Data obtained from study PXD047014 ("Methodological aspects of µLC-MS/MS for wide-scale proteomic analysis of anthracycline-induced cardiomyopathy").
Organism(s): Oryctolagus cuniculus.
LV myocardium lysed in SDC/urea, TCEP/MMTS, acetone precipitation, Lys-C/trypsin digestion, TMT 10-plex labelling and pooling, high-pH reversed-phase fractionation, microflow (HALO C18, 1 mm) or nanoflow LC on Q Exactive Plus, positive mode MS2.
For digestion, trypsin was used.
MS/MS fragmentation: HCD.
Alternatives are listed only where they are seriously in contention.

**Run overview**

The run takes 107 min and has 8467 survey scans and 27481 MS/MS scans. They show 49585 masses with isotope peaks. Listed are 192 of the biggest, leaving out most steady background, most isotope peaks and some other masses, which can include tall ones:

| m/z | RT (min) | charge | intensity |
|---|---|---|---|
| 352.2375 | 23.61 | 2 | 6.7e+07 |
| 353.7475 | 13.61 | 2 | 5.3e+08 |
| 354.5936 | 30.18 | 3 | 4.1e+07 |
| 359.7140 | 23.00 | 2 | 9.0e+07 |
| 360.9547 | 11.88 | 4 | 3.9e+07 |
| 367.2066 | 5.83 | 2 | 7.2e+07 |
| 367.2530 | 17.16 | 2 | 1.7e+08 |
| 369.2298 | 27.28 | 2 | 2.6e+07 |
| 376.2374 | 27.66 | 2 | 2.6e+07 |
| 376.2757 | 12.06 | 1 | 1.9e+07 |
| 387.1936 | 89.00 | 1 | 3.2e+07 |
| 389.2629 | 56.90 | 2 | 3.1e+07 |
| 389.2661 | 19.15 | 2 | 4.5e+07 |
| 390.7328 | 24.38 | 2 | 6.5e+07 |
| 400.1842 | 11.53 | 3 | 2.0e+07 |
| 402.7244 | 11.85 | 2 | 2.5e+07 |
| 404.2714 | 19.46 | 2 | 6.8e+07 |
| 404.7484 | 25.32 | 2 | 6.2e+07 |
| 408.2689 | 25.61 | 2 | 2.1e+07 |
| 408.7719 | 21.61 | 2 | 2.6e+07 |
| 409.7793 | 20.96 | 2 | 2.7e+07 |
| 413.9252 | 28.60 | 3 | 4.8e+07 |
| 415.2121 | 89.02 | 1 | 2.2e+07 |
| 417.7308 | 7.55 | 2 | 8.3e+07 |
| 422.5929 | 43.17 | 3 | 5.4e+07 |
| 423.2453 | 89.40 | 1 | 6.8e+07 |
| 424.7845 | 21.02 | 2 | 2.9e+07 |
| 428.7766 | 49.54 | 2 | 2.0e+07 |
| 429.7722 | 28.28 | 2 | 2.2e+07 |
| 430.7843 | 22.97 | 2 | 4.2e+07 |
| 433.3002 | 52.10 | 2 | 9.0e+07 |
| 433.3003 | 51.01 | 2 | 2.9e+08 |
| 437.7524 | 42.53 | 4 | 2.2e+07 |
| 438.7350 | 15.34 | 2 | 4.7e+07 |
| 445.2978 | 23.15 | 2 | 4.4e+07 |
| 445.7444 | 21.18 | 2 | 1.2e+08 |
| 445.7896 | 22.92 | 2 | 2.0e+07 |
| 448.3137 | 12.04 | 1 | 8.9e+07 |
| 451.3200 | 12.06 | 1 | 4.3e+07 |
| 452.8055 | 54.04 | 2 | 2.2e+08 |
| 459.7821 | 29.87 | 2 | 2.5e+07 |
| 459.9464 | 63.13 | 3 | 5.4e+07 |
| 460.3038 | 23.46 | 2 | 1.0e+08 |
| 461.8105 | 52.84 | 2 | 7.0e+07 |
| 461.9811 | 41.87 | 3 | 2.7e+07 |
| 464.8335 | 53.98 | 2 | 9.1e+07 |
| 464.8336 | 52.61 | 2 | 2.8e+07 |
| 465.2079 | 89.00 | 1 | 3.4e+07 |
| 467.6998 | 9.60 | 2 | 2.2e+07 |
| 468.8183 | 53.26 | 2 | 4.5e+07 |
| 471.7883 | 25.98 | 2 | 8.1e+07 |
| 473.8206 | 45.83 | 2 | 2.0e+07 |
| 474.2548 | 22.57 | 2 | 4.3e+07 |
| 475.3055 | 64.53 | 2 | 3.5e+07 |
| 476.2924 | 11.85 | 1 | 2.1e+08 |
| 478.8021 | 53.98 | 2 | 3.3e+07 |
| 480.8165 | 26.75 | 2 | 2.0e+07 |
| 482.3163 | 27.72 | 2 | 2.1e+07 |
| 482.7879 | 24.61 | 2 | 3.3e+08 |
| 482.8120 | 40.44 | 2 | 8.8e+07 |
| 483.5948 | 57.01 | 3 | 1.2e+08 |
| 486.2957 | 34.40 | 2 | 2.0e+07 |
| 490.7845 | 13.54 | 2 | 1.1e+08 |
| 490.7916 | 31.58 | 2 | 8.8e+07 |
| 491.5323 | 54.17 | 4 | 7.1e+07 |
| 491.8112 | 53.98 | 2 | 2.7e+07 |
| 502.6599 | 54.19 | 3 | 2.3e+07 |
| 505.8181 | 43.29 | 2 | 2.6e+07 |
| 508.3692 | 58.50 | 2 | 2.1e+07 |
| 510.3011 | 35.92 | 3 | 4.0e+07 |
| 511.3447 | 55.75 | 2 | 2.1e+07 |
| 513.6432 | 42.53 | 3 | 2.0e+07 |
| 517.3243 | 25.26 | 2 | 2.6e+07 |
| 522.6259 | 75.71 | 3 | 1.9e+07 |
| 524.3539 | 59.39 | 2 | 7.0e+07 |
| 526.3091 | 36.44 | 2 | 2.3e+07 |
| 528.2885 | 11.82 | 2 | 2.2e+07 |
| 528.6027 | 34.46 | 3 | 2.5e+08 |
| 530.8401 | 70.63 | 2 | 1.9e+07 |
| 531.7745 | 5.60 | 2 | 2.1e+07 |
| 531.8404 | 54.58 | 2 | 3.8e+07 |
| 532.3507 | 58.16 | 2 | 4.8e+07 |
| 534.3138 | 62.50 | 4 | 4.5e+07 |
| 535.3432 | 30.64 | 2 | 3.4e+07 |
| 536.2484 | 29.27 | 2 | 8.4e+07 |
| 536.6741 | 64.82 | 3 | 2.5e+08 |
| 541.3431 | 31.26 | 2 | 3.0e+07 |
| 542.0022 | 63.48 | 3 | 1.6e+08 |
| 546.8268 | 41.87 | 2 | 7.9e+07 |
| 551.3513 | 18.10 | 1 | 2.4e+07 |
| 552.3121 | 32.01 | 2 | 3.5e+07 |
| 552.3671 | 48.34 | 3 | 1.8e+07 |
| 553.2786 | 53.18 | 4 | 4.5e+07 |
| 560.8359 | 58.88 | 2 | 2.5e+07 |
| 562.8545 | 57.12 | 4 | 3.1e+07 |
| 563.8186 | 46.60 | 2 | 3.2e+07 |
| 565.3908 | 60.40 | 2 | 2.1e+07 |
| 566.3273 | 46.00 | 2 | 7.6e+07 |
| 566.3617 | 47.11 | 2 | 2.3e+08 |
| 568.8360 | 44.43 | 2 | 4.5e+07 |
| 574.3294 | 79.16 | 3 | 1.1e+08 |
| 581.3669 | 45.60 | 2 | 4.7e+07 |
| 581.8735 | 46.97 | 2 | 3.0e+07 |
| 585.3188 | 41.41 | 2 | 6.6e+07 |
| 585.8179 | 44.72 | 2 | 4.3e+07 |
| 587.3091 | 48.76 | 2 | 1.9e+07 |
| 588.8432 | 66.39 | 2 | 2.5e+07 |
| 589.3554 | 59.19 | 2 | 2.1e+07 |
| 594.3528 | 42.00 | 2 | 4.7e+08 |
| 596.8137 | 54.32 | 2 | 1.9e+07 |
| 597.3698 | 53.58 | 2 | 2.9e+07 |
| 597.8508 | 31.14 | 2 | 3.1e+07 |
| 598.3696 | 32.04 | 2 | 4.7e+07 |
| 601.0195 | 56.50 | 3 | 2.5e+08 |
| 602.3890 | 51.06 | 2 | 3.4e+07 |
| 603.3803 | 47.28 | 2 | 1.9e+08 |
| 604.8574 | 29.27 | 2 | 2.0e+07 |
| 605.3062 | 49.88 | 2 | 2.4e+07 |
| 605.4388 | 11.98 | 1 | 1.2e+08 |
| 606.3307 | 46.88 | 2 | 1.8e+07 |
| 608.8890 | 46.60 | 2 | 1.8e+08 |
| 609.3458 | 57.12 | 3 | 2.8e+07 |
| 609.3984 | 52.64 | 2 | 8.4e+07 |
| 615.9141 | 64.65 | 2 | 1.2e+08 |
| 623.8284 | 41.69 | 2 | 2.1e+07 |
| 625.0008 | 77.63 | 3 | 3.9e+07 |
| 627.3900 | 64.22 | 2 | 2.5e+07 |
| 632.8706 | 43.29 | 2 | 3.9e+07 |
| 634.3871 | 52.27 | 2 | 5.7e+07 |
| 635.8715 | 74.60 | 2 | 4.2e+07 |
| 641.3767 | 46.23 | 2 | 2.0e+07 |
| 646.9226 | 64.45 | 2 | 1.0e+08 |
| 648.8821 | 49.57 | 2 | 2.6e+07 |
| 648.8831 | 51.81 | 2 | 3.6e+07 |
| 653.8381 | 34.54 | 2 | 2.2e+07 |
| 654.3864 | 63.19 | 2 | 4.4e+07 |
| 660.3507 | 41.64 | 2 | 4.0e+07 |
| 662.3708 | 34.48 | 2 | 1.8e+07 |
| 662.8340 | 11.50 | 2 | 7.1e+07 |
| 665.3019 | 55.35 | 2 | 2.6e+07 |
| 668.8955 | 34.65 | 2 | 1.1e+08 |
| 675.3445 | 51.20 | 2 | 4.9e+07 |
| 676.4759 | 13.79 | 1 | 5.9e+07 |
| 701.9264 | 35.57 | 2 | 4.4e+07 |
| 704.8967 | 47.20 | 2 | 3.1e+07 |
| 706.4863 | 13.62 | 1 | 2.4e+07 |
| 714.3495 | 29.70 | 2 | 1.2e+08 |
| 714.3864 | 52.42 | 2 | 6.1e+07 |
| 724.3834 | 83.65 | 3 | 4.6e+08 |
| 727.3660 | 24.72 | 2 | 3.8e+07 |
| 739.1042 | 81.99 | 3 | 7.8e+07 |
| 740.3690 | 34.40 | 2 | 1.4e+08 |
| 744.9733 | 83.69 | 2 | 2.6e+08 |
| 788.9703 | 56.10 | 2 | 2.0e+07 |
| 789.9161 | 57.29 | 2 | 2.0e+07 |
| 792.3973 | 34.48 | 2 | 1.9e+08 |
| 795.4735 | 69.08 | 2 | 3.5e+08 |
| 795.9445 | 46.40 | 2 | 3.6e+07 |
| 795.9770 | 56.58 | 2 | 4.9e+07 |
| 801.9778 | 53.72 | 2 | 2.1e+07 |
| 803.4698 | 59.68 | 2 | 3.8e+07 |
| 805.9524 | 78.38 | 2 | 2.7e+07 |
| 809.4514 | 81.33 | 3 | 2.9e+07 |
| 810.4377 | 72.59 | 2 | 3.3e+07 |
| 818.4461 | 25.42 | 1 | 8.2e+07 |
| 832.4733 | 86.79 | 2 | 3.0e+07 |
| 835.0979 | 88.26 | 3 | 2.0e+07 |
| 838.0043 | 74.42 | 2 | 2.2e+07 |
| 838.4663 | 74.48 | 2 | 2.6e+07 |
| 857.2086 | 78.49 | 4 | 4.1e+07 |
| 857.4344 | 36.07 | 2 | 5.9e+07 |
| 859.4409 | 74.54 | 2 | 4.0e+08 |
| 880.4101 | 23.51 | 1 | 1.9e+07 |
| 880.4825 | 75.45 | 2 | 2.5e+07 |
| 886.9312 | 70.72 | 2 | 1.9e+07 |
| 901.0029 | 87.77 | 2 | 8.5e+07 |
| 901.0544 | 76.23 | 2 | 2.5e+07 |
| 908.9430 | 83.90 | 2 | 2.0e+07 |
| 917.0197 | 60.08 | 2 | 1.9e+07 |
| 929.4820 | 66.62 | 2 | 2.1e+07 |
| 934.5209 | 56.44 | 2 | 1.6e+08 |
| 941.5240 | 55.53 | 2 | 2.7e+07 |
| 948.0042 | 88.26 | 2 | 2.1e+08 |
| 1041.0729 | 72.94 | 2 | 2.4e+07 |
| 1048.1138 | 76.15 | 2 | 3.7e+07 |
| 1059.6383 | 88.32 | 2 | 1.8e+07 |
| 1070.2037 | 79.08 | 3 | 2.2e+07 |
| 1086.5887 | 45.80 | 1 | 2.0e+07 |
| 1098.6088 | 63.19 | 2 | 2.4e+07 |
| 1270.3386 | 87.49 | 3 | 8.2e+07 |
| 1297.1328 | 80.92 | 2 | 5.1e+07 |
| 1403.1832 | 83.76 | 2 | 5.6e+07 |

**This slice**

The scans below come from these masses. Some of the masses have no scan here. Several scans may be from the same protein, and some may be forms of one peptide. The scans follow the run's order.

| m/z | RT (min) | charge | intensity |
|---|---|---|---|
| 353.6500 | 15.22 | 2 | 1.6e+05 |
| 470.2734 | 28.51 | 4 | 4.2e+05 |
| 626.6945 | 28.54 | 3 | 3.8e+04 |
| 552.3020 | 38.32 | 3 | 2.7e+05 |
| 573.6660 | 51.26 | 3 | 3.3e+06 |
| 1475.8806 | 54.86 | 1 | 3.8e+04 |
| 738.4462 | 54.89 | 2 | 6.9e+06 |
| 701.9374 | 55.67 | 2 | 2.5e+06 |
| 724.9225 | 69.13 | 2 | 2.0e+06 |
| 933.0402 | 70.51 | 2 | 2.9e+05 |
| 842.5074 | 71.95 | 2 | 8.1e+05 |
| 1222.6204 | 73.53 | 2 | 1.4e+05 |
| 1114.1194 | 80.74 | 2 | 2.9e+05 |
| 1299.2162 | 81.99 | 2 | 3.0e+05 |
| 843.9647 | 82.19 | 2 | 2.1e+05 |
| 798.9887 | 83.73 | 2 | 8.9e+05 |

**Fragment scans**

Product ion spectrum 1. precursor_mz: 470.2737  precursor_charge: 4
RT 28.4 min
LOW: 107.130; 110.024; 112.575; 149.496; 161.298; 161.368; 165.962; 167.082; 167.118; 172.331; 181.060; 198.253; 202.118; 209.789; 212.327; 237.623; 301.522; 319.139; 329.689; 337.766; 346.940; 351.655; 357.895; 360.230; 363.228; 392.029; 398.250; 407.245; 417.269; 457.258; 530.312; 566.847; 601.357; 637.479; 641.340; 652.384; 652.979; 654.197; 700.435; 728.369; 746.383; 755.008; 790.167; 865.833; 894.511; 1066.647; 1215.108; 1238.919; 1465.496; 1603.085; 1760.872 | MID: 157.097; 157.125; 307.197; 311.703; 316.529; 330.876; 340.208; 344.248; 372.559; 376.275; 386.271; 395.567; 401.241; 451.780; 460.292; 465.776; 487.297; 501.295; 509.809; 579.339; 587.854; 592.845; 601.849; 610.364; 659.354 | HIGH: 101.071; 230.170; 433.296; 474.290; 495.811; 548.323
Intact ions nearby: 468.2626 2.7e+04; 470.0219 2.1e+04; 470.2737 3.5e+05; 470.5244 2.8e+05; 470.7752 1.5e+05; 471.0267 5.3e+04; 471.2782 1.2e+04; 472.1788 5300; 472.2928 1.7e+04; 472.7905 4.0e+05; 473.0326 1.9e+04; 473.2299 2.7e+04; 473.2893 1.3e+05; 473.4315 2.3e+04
What each peak is: imm. Q = 101.07; tag ion = 230.17; b3-NH3++ = 311.70; b6+++ = 316.53; y4-H2O++ = 329.69; b7+++ = 340.21; b4-NH3++ = 360.23; b8+++ = 372.56; y1 = 376.28; b1 = 386.27; b5++ = 417.27; y2 = 433.30; b6++ = 474.29; b7-NH3++ = 501.30; b7++ = 509.81; y3-H2O = 530.31; y3 = 548.32; b9-H2O++ = 592.85; b9++ = 601.85; y4-NH3 = 659.35; y5-NH3 = 746.38
Peptide candidates:
  (tmt)-RPRPPNAPSQDGK(tmt) | secure, 98%

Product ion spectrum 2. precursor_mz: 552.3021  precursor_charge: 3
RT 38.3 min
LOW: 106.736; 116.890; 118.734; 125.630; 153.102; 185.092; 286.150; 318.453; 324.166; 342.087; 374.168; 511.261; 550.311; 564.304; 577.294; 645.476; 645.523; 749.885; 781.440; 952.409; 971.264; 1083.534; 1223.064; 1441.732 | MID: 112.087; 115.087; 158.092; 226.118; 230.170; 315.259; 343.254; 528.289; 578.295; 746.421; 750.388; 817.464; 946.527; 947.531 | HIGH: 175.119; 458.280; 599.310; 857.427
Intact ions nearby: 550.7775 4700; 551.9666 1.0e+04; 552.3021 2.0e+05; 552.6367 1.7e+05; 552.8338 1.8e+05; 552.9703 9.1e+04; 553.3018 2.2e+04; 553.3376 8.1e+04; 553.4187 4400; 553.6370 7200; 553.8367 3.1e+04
What each peak is: imm. R-NH3 = 112.09; y1-NH3 = 158.09; y1 = 175.12; PS internal = 185.09; PQ internal = 226.12; tag ion = 230.17; y2-NH3 = 286.15; a1 = 315.26; b1 = 343.25; b2 = 458.28; y4-NH3 = 511.26; y4 = 528.29; b8++ = 564.30; y10++ = 599.31; b5-NH3 = 781.44; y7 = 857.43; y9-NH3 = 1083.53
Peptide candidates:
  (tmt)-IDPSRPMTPQQR | probable, 85%

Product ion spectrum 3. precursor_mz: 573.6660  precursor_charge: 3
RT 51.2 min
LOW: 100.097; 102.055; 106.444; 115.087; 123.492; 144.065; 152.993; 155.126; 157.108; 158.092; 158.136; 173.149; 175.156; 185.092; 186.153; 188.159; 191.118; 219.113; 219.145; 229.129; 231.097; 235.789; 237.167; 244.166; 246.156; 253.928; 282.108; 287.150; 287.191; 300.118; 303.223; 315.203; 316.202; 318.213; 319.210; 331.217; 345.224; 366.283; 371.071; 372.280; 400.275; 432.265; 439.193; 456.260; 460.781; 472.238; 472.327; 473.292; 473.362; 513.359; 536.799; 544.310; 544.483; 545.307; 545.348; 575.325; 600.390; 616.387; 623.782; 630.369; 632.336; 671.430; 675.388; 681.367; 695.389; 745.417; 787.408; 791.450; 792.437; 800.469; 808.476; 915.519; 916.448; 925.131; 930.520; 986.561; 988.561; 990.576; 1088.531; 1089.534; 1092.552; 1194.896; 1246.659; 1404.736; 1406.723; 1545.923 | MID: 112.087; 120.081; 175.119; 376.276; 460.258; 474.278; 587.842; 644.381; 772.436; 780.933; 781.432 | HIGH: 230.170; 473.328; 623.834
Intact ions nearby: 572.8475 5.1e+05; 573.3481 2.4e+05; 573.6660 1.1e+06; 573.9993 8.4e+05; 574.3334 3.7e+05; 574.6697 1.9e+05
What each peak is: imm. E = 102.06; imm. R-NH3 = 112.09; imm. F = 120.08; PS internal = 185.09; AF-CO internal = 191.12; AF internal = 219.11; tag ion = 230.17; y2++ = 237.17; PSD-H2O internal = 282.11; PSD internal = 300.12; a1 = 303.22; b1 = 331.22; y1 = 376.28; a2 = 432.27; y6-NH3++ = 456.26; b2 = 460.26; y2 = 473.33; b6++ = 474.28; a3 = 545.35; a4 = 616.39; b9++ = 623.83; y9++ = 630.37; b4 = 644.38; y4 = 675.39; y5 = 772.44; b5 = 791.45; b6-NH3 = 930.52; b9 = 1246.66
Peptide candidates:
  (tmt)-TEIAFRPSDPK(tmt) | secure, 99%

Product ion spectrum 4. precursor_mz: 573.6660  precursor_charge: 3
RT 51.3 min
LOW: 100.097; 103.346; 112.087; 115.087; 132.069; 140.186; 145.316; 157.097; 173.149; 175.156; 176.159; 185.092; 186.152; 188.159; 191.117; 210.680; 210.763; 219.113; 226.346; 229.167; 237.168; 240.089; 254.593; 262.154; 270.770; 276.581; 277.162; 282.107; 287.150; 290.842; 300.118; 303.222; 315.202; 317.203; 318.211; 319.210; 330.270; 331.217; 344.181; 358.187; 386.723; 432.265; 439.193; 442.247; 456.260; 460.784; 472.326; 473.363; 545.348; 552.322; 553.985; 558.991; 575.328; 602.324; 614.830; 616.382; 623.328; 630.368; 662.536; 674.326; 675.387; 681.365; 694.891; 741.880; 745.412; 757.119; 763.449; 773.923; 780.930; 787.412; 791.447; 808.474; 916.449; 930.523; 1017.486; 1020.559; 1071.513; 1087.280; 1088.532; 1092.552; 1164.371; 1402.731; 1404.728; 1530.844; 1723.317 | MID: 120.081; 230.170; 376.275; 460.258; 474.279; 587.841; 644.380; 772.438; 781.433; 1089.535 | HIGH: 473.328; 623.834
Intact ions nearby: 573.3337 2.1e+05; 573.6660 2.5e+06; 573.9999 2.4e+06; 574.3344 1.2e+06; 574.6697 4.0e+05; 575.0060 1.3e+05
The same precursor as scan 3 and at about the same time. Shared peaks include that scan's b6++, b9++, y1, y2, y2++, y4, y5 and y9++.
What each peak is: imm. R-NH3 = 112.09; imm. F = 120.08; PS-CO internal = 157.10; PS internal = 185.09; AF-CO internal = 191.12; AF internal = 219.11; tag ion = 230.17; y2++ = 237.17; PSD-H2O internal = 282.11; PSD internal = 300.12; a1 = 303.22; b1 = 331.22; y1 = 376.28; y5++ = 386.72; a2 = 432.27; b2-H2O = 442.25; y6-NH3++ = 456.26; b2 = 460.26; y2 = 473.33; b6++ = 474.28; a3 = 545.35; b9-H2O++ = 614.83; a4 = 616.38; b9++ = 623.83; y9++ = 630.37; b4 = 644.38; y4 = 675.39; y10++ = 694.89; a5 = 763.45; y5 = 772.44; b5 = 791.45; b6-NH3 = 930.52
Peptide candidates:
  (tmt)-TEIAFRPSDPK(tmt) | secure, 99%

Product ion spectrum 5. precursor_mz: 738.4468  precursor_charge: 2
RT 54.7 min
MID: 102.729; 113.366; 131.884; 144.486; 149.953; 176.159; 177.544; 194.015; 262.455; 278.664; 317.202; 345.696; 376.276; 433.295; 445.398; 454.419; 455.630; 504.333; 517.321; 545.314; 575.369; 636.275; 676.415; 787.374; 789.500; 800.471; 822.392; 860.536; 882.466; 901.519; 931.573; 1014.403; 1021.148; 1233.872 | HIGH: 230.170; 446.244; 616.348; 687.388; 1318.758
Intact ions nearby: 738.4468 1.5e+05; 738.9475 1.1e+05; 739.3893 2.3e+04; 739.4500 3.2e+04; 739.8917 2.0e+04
What each peak is: tag ion = 230.17; b1 = 317.20; y1 = 376.28; y2 = 433.30; b2 = 446.24; y3 = 504.33; a3 = 517.32; b3 = 545.31; y4 = 575.37; b4 = 616.35; y5 = 676.42; b5 = 687.39; y6 = 789.50; b6 = 800.47; y7 = 860.54; b7 = 901.52; y8 = 931.57
Peptide candidates:
  (tmt)-SEVAALTAAGK(tmt) | secure, 99%

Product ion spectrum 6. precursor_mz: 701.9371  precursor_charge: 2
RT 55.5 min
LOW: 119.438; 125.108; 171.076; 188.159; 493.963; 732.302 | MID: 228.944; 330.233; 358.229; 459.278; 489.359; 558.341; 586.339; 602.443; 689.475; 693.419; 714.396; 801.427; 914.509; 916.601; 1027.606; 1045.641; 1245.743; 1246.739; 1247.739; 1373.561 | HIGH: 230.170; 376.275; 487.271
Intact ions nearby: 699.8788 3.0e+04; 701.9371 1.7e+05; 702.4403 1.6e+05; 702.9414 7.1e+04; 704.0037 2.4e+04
What each peak is: tag ion = 230.17; a1 = 330.23; b1 = 358.23; y1 = 376.28; a2 = 459.28; b2 = 487.27; y2 = 489.36; a3 = 558.34; b3 = 586.34; y3 = 602.44; y4 = 689.48; precursor-NH3++ = 693.42; b4 = 714.40; b5 = 801.43; b6 = 914.51; y6 = 916.60; b7 = 1027.61; y7 = 1045.64
Peptide candidates:
  (tmt)-QEVQSLIK(tmt) | secure, 99%

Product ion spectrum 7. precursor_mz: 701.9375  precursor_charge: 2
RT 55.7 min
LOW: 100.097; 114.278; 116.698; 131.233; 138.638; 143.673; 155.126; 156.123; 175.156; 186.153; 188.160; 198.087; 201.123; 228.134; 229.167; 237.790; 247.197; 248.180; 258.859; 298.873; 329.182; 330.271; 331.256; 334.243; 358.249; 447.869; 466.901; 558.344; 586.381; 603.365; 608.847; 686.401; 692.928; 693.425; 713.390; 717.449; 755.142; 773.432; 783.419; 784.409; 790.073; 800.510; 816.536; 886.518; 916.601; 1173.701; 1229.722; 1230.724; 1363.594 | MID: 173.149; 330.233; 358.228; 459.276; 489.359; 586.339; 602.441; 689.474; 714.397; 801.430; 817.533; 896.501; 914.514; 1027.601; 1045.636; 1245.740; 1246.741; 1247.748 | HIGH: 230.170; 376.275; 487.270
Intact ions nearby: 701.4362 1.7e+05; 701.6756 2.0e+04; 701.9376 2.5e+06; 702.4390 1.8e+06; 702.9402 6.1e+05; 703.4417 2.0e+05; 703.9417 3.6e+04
The same precursor as scan 6 and at about the same time. Recurring here: that scan's b6, b7, y1, y2, y3, y4, y6 and y7.
What each peak is: SL internal = 201.12; VQ internal = 228.13; tag ion = 230.17; QSL internal = 329.18; a1 = 330.23; b1 = 358.23; y1 = 376.28; a2 = 459.28; b2 = 487.27; y2 = 489.36; a3 = 558.34; b3 = 586.34; y3 = 602.44; a4 = 686.40; y4 = 689.47; precursor-H2O++ = 692.93; precursor-NH3++ = 693.43; b4 = 714.40; a5 = 773.43; b5-H2O = 783.42; b5-NH3 = 784.41; y5-NH3 = 800.51; b5 = 801.43; y5 = 817.53; a6 = 886.52; b6-H2O = 896.50; b6 = 914.51; y6 = 916.60; b7 = 1027.60; y7 = 1045.64
Peptide candidates:
  (tmt)-QEVQSLIK(tmt) | secure, 99%

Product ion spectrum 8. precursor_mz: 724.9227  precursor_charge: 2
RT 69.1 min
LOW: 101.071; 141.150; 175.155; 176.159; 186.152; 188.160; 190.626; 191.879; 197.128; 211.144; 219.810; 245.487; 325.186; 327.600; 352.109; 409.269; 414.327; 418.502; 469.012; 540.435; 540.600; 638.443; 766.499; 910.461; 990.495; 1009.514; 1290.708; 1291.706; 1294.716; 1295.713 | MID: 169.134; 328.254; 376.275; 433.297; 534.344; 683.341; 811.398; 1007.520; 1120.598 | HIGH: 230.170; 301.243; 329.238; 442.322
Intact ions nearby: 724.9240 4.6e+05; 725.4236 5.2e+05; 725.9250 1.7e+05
What each peak is: imm. Q = 101.07; PV-CO internal = 169.13; PV internal = 197.13; LP internal = 211.14; tag ion = 230.17; a1 = 301.24; PVQ internal = 325.19; b1 = 329.24; y1 = 376.28; a2 = 414.33; y2 = 433.30; b2 = 442.32; y3 = 534.34; b4 = 638.44; y4 = 683.34; b5 = 766.50; y5 = 811.40; y6 = 910.46; y7-NH3 = 990.50; y7 = 1007.52; y8 = 1120.60
Peptide candidates:
  (tmt)-VLPVQC(mmts)TGK(tmt) | secure, 99%

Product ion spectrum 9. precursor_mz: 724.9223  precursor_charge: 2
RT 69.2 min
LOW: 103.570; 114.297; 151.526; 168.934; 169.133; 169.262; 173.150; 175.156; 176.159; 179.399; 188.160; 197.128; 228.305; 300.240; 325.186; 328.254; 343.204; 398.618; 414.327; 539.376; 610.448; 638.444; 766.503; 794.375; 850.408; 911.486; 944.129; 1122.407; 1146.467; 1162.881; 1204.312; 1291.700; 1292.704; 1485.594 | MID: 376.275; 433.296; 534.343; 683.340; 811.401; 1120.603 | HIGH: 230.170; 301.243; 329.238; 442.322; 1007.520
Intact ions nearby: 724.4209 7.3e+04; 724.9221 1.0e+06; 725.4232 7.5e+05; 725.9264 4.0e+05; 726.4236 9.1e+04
The same precursor as scan 8 and at about the same time. Shared peaks include that scan's b5, y1, y2, y3, y4, y5, y7 and y8.
What each peak is: PV-CO internal = 169.13; PV internal = 197.13; tag ion = 230.17; a1 = 301.24; PVQ internal = 325.19; b1 = 329.24; y1 = 376.28; a2 = 414.33; y2 = 433.30; b2 = 442.32; y3 = 534.34; b3 = 539.38; a4 = 610.45; b4 = 638.44; y4 = 683.34; b5 = 766.50; y5-NH3 = 794.38; y5 = 811.40; y7 = 1007.52; y8 = 1120.60
Peptide candidates:
  (tmt)-VLPVQC(mmts)TGK(tmt) | secure, 99%

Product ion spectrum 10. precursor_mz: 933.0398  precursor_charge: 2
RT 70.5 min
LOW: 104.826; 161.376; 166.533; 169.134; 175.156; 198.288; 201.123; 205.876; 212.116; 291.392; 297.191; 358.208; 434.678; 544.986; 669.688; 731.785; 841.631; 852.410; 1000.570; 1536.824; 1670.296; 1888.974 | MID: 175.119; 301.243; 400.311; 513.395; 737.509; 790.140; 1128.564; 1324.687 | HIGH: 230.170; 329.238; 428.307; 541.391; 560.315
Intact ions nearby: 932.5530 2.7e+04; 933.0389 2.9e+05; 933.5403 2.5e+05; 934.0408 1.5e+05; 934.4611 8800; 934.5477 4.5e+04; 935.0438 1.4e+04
What each peak is: y1 = 175.12; TV internal = 201.12; tag ion = 230.17; a1 = 301.24; b1 = 329.24; y3-NH3 = 358.21; a2 = 400.31; b2 = 428.31; a3 = 513.40; b3 = 541.39; y5 = 560.32; b5 = 737.51; y11 = 1128.56; y13 = 1324.69; y15 = 1536.82
Peptide candidates:
  (tmt)-VVIPVPAGVEDGQTVR | probable, 90%

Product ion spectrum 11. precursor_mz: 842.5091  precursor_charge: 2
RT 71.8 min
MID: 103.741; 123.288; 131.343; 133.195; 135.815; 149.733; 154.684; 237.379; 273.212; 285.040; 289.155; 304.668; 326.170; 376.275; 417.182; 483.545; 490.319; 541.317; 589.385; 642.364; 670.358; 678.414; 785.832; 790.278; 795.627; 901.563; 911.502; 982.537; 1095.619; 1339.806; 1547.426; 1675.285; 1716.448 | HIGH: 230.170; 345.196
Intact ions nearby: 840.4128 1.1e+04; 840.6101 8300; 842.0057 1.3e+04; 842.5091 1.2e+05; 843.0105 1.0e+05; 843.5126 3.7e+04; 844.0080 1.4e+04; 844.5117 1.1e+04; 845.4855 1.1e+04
What each peak is: tag ion = 230.17; PVE internal = 326.17; b1 = 345.20; y1 = 376.28; y2 = 490.32; b3 = 541.32; y3 = 589.39; a4 = 642.36; b4 = 670.36; y6 = 901.56; b6 = 911.50; b7 = 982.54; b8 = 1095.62; y10 = 1339.81
Peptide candidates:
  (tmt)-DPVEIQALVNK(tmt) | secure, 99%

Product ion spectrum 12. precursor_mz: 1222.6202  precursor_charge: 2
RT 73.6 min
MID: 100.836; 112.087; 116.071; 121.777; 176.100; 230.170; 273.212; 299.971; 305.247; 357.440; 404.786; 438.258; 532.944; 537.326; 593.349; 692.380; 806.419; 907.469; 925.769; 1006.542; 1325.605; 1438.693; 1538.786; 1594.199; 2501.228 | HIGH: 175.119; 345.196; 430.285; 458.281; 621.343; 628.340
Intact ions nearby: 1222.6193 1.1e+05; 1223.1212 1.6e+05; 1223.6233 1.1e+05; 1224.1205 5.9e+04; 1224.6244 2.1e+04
What each peak is: imm. R-NH3 = 112.09; y1 = 175.12; tag ion = 230.17; b1 = 345.20; a2 = 430.29; b2 = 458.28; a3 = 593.35; b3 = 621.34; y6 = 628.34; b4 = 692.38; b5 = 806.42; b6 = 907.47; b7 = 1006.54; y13 = 1325.61; y14 = 1438.69
Peptide candidates:
  (tmt)-DLYANTVLSGGTTMYPGIADR | secure, 99%

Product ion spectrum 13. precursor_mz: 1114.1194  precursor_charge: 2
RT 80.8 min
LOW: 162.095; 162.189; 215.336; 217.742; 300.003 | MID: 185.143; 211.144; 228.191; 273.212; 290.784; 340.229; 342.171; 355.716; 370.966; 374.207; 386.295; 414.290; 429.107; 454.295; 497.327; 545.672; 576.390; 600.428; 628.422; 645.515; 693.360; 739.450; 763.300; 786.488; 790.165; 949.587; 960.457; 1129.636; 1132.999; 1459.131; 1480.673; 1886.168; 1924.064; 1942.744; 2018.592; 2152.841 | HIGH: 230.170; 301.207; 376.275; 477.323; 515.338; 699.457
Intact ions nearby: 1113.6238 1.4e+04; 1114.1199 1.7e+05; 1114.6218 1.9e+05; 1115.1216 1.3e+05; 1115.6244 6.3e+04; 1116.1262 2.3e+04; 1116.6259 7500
What each peak is: PL internal = 211.14; tag ion = 230.17; a1 = 273.21; b1 = 301.21; PLY internal = 374.21; y1 = 376.28; a2 = 386.30; b2 = 414.29; y2 = 477.32; b3-H2O = 497.33; b3 = 515.34; y3 = 576.39; a4 = 600.43; b4 = 628.42; b5 = 699.46; y4 = 739.45; b6 = 786.49; y6 = 949.59; b9 = 1129.64
Peptide candidates:
  (tmt)-AITIASQTNC(mmts)PLYVTK(tmt) | secure, 99%

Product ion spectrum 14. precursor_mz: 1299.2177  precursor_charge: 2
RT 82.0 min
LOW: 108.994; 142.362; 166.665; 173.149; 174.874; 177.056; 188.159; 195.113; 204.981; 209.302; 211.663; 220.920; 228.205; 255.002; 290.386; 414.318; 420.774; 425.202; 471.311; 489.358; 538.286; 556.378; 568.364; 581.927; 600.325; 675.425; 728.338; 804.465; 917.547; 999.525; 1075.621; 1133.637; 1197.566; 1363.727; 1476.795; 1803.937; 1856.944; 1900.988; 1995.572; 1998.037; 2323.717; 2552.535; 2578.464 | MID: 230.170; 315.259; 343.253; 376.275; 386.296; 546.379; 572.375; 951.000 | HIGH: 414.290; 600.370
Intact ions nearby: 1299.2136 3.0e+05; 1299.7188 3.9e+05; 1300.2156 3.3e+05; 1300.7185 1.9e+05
What each peak is: PP internal = 195.11; tag ion = 230.17; a1 = 315.26; b1 = 343.25; y1 = 376.28; a2 = 386.30; b2 = 414.29; PPTE internal = 425.20; y2 = 489.36; PPTEL internal = 538.29; y3 = 546.38; a3 = 572.38; b3 = 600.37; y4 = 675.43; y5 = 804.47; y6 = 917.55; y17++ = 951.00; y18++ = 999.53; y8 = 1075.62; y12 = 1363.73; y13 = 1476.80; y16 = 1803.94; y17 = 1900.99; y18 = 1998.04
Peptide candidates:
  (tmt)-IAWPPPTELGSSGSALEEGIK(tmt) | secure, 99%

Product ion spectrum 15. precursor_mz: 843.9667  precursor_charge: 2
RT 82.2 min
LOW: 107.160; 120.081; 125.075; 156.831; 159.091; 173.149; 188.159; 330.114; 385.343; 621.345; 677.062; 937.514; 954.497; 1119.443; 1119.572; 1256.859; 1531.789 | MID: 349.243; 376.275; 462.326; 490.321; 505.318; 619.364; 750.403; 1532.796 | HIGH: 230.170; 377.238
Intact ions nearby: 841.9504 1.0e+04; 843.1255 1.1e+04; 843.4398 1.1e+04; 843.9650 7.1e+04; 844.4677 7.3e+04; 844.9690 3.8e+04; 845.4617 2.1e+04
What each peak is: imm. F = 120.08; tag ion = 230.17; a1 = 349.24; y1 = 376.28; b1 = 377.24; a2 = 462.33; b2 = 490.32; y2 = 505.32; b3 = 619.36; b4 = 750.40; y6 = 937.51; b6 = 954.50
Peptide candidates:
  (tmt)-FIEMGFIDEK(tmt) | secure, 99%

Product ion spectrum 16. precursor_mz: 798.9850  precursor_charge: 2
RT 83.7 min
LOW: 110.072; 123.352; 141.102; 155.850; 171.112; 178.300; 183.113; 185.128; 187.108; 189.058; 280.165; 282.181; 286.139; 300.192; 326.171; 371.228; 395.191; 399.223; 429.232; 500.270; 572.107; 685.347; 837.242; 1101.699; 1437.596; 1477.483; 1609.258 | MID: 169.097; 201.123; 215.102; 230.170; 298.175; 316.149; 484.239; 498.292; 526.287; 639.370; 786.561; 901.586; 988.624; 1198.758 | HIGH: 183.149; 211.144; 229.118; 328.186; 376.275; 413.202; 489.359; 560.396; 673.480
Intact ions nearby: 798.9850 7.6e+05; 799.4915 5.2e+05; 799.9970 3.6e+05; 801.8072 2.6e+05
What each peak is: AP-CO internal = 141.10; AP internal = 169.10; VA internal = 171.11; PI-CO internal = 183.15; IA internal = 185.13; DV-CO internal = 187.11; a2 = 201.12; PI internal = 211.14; DV internal = 215.10; b2 = 229.12; tag ion = 230.17; PIS-H2O internal = 280.17; API internal = 282.18; DVA internal = 286.14; PIS internal = 298.18; a3 = 300.19; ISD internal = 316.15; b3 = 328.19; a4 = 371.23; y1 = 376.28; b4 = 399.22; PISD internal = 413.20; ISDI internal = 429.23; y2 = 489.36; PISDI internal = 526.29; y3 = 560.40; PISDII internal = 639.37; y4 = 673.48; y5 = 786.56; y6 = 901.59; y7 = 988.62; y8 = 1101.70; y9 = 1198.76
Peptide candidates:
  LDVAPISDIIAIK(tmt) | probable, 90%

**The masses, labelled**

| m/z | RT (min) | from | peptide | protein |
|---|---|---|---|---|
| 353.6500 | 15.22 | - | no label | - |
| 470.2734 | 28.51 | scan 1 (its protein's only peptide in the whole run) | (tmt)-RPRPPNAPSQDGK(tmt) | YBX3 (rests on one peptide) |
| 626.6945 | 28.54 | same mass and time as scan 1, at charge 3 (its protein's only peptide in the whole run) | (tmt)-RPRPPNAPSQDGK(tmt) | YBX3 (rests on one peptide) |
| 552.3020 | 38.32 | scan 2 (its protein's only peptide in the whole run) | (tmt)-IDPSRPMTPQQR | AEBP1 (rests on one peptide) |
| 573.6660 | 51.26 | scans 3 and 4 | (tmt)-TEIAFRPSDPK(tmt) | ATP1B1 |
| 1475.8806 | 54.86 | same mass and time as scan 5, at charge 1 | (tmt)-SEVAALTAAGK(tmt) | ATP5F1C |
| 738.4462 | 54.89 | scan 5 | (tmt)-SEVAALTAAGK(tmt) | ATP5F1C |
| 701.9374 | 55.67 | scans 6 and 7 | (tmt)-QEVQSLIK(tmt) | DPYSL3 |
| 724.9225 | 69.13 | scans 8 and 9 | (tmt)-VLPVQC(mmts)TGK(tmt) | ATP1B1 |
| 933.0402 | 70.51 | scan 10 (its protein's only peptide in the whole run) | (tmt)-VVIPVPAGVEDGQTVR | DNAJA3 (rests on one peptide) |
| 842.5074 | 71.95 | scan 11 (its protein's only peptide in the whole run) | (tmt)-DPVEIQALVNK(tmt) | LYRM4 (rests on one peptide) |
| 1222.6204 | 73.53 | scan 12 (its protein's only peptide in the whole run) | (tmt)-DLYANTVLSGGTTMYPGIADR | ACTB (rests on one peptide) |
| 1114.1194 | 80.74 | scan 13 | (tmt)-AITIASQTNC(mmts)PLYVTK(tmt) | DPYSL3 |
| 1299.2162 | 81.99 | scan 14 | (tmt)-IAWPPPTELGSSGSALEEGIK(tmt) | LIMA1 |
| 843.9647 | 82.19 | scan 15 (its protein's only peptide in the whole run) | (tmt)-FIEMGFIDEK(tmt) | FAP (rests on one peptide) |
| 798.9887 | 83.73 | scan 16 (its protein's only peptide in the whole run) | LDVAPISDIIAIK(tmt) | ETFA (rests on one peptide) |

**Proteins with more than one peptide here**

- Scans 3, 4, 8 and 9: 2 peptides of Sodium/potassium-transporting ATPase subunit beta-1 (ATP1B1, Q9TT37). These scans cover residues 86-96 and 208-216 of its 303 residues.
- Scans 6, 7 and 13: 2 peptides of Dihydropyrimidinase like 3 (DPYSL3, A0A5F9DCV7). These scans cover residues 264-271 and 353-368 of its 690 residues.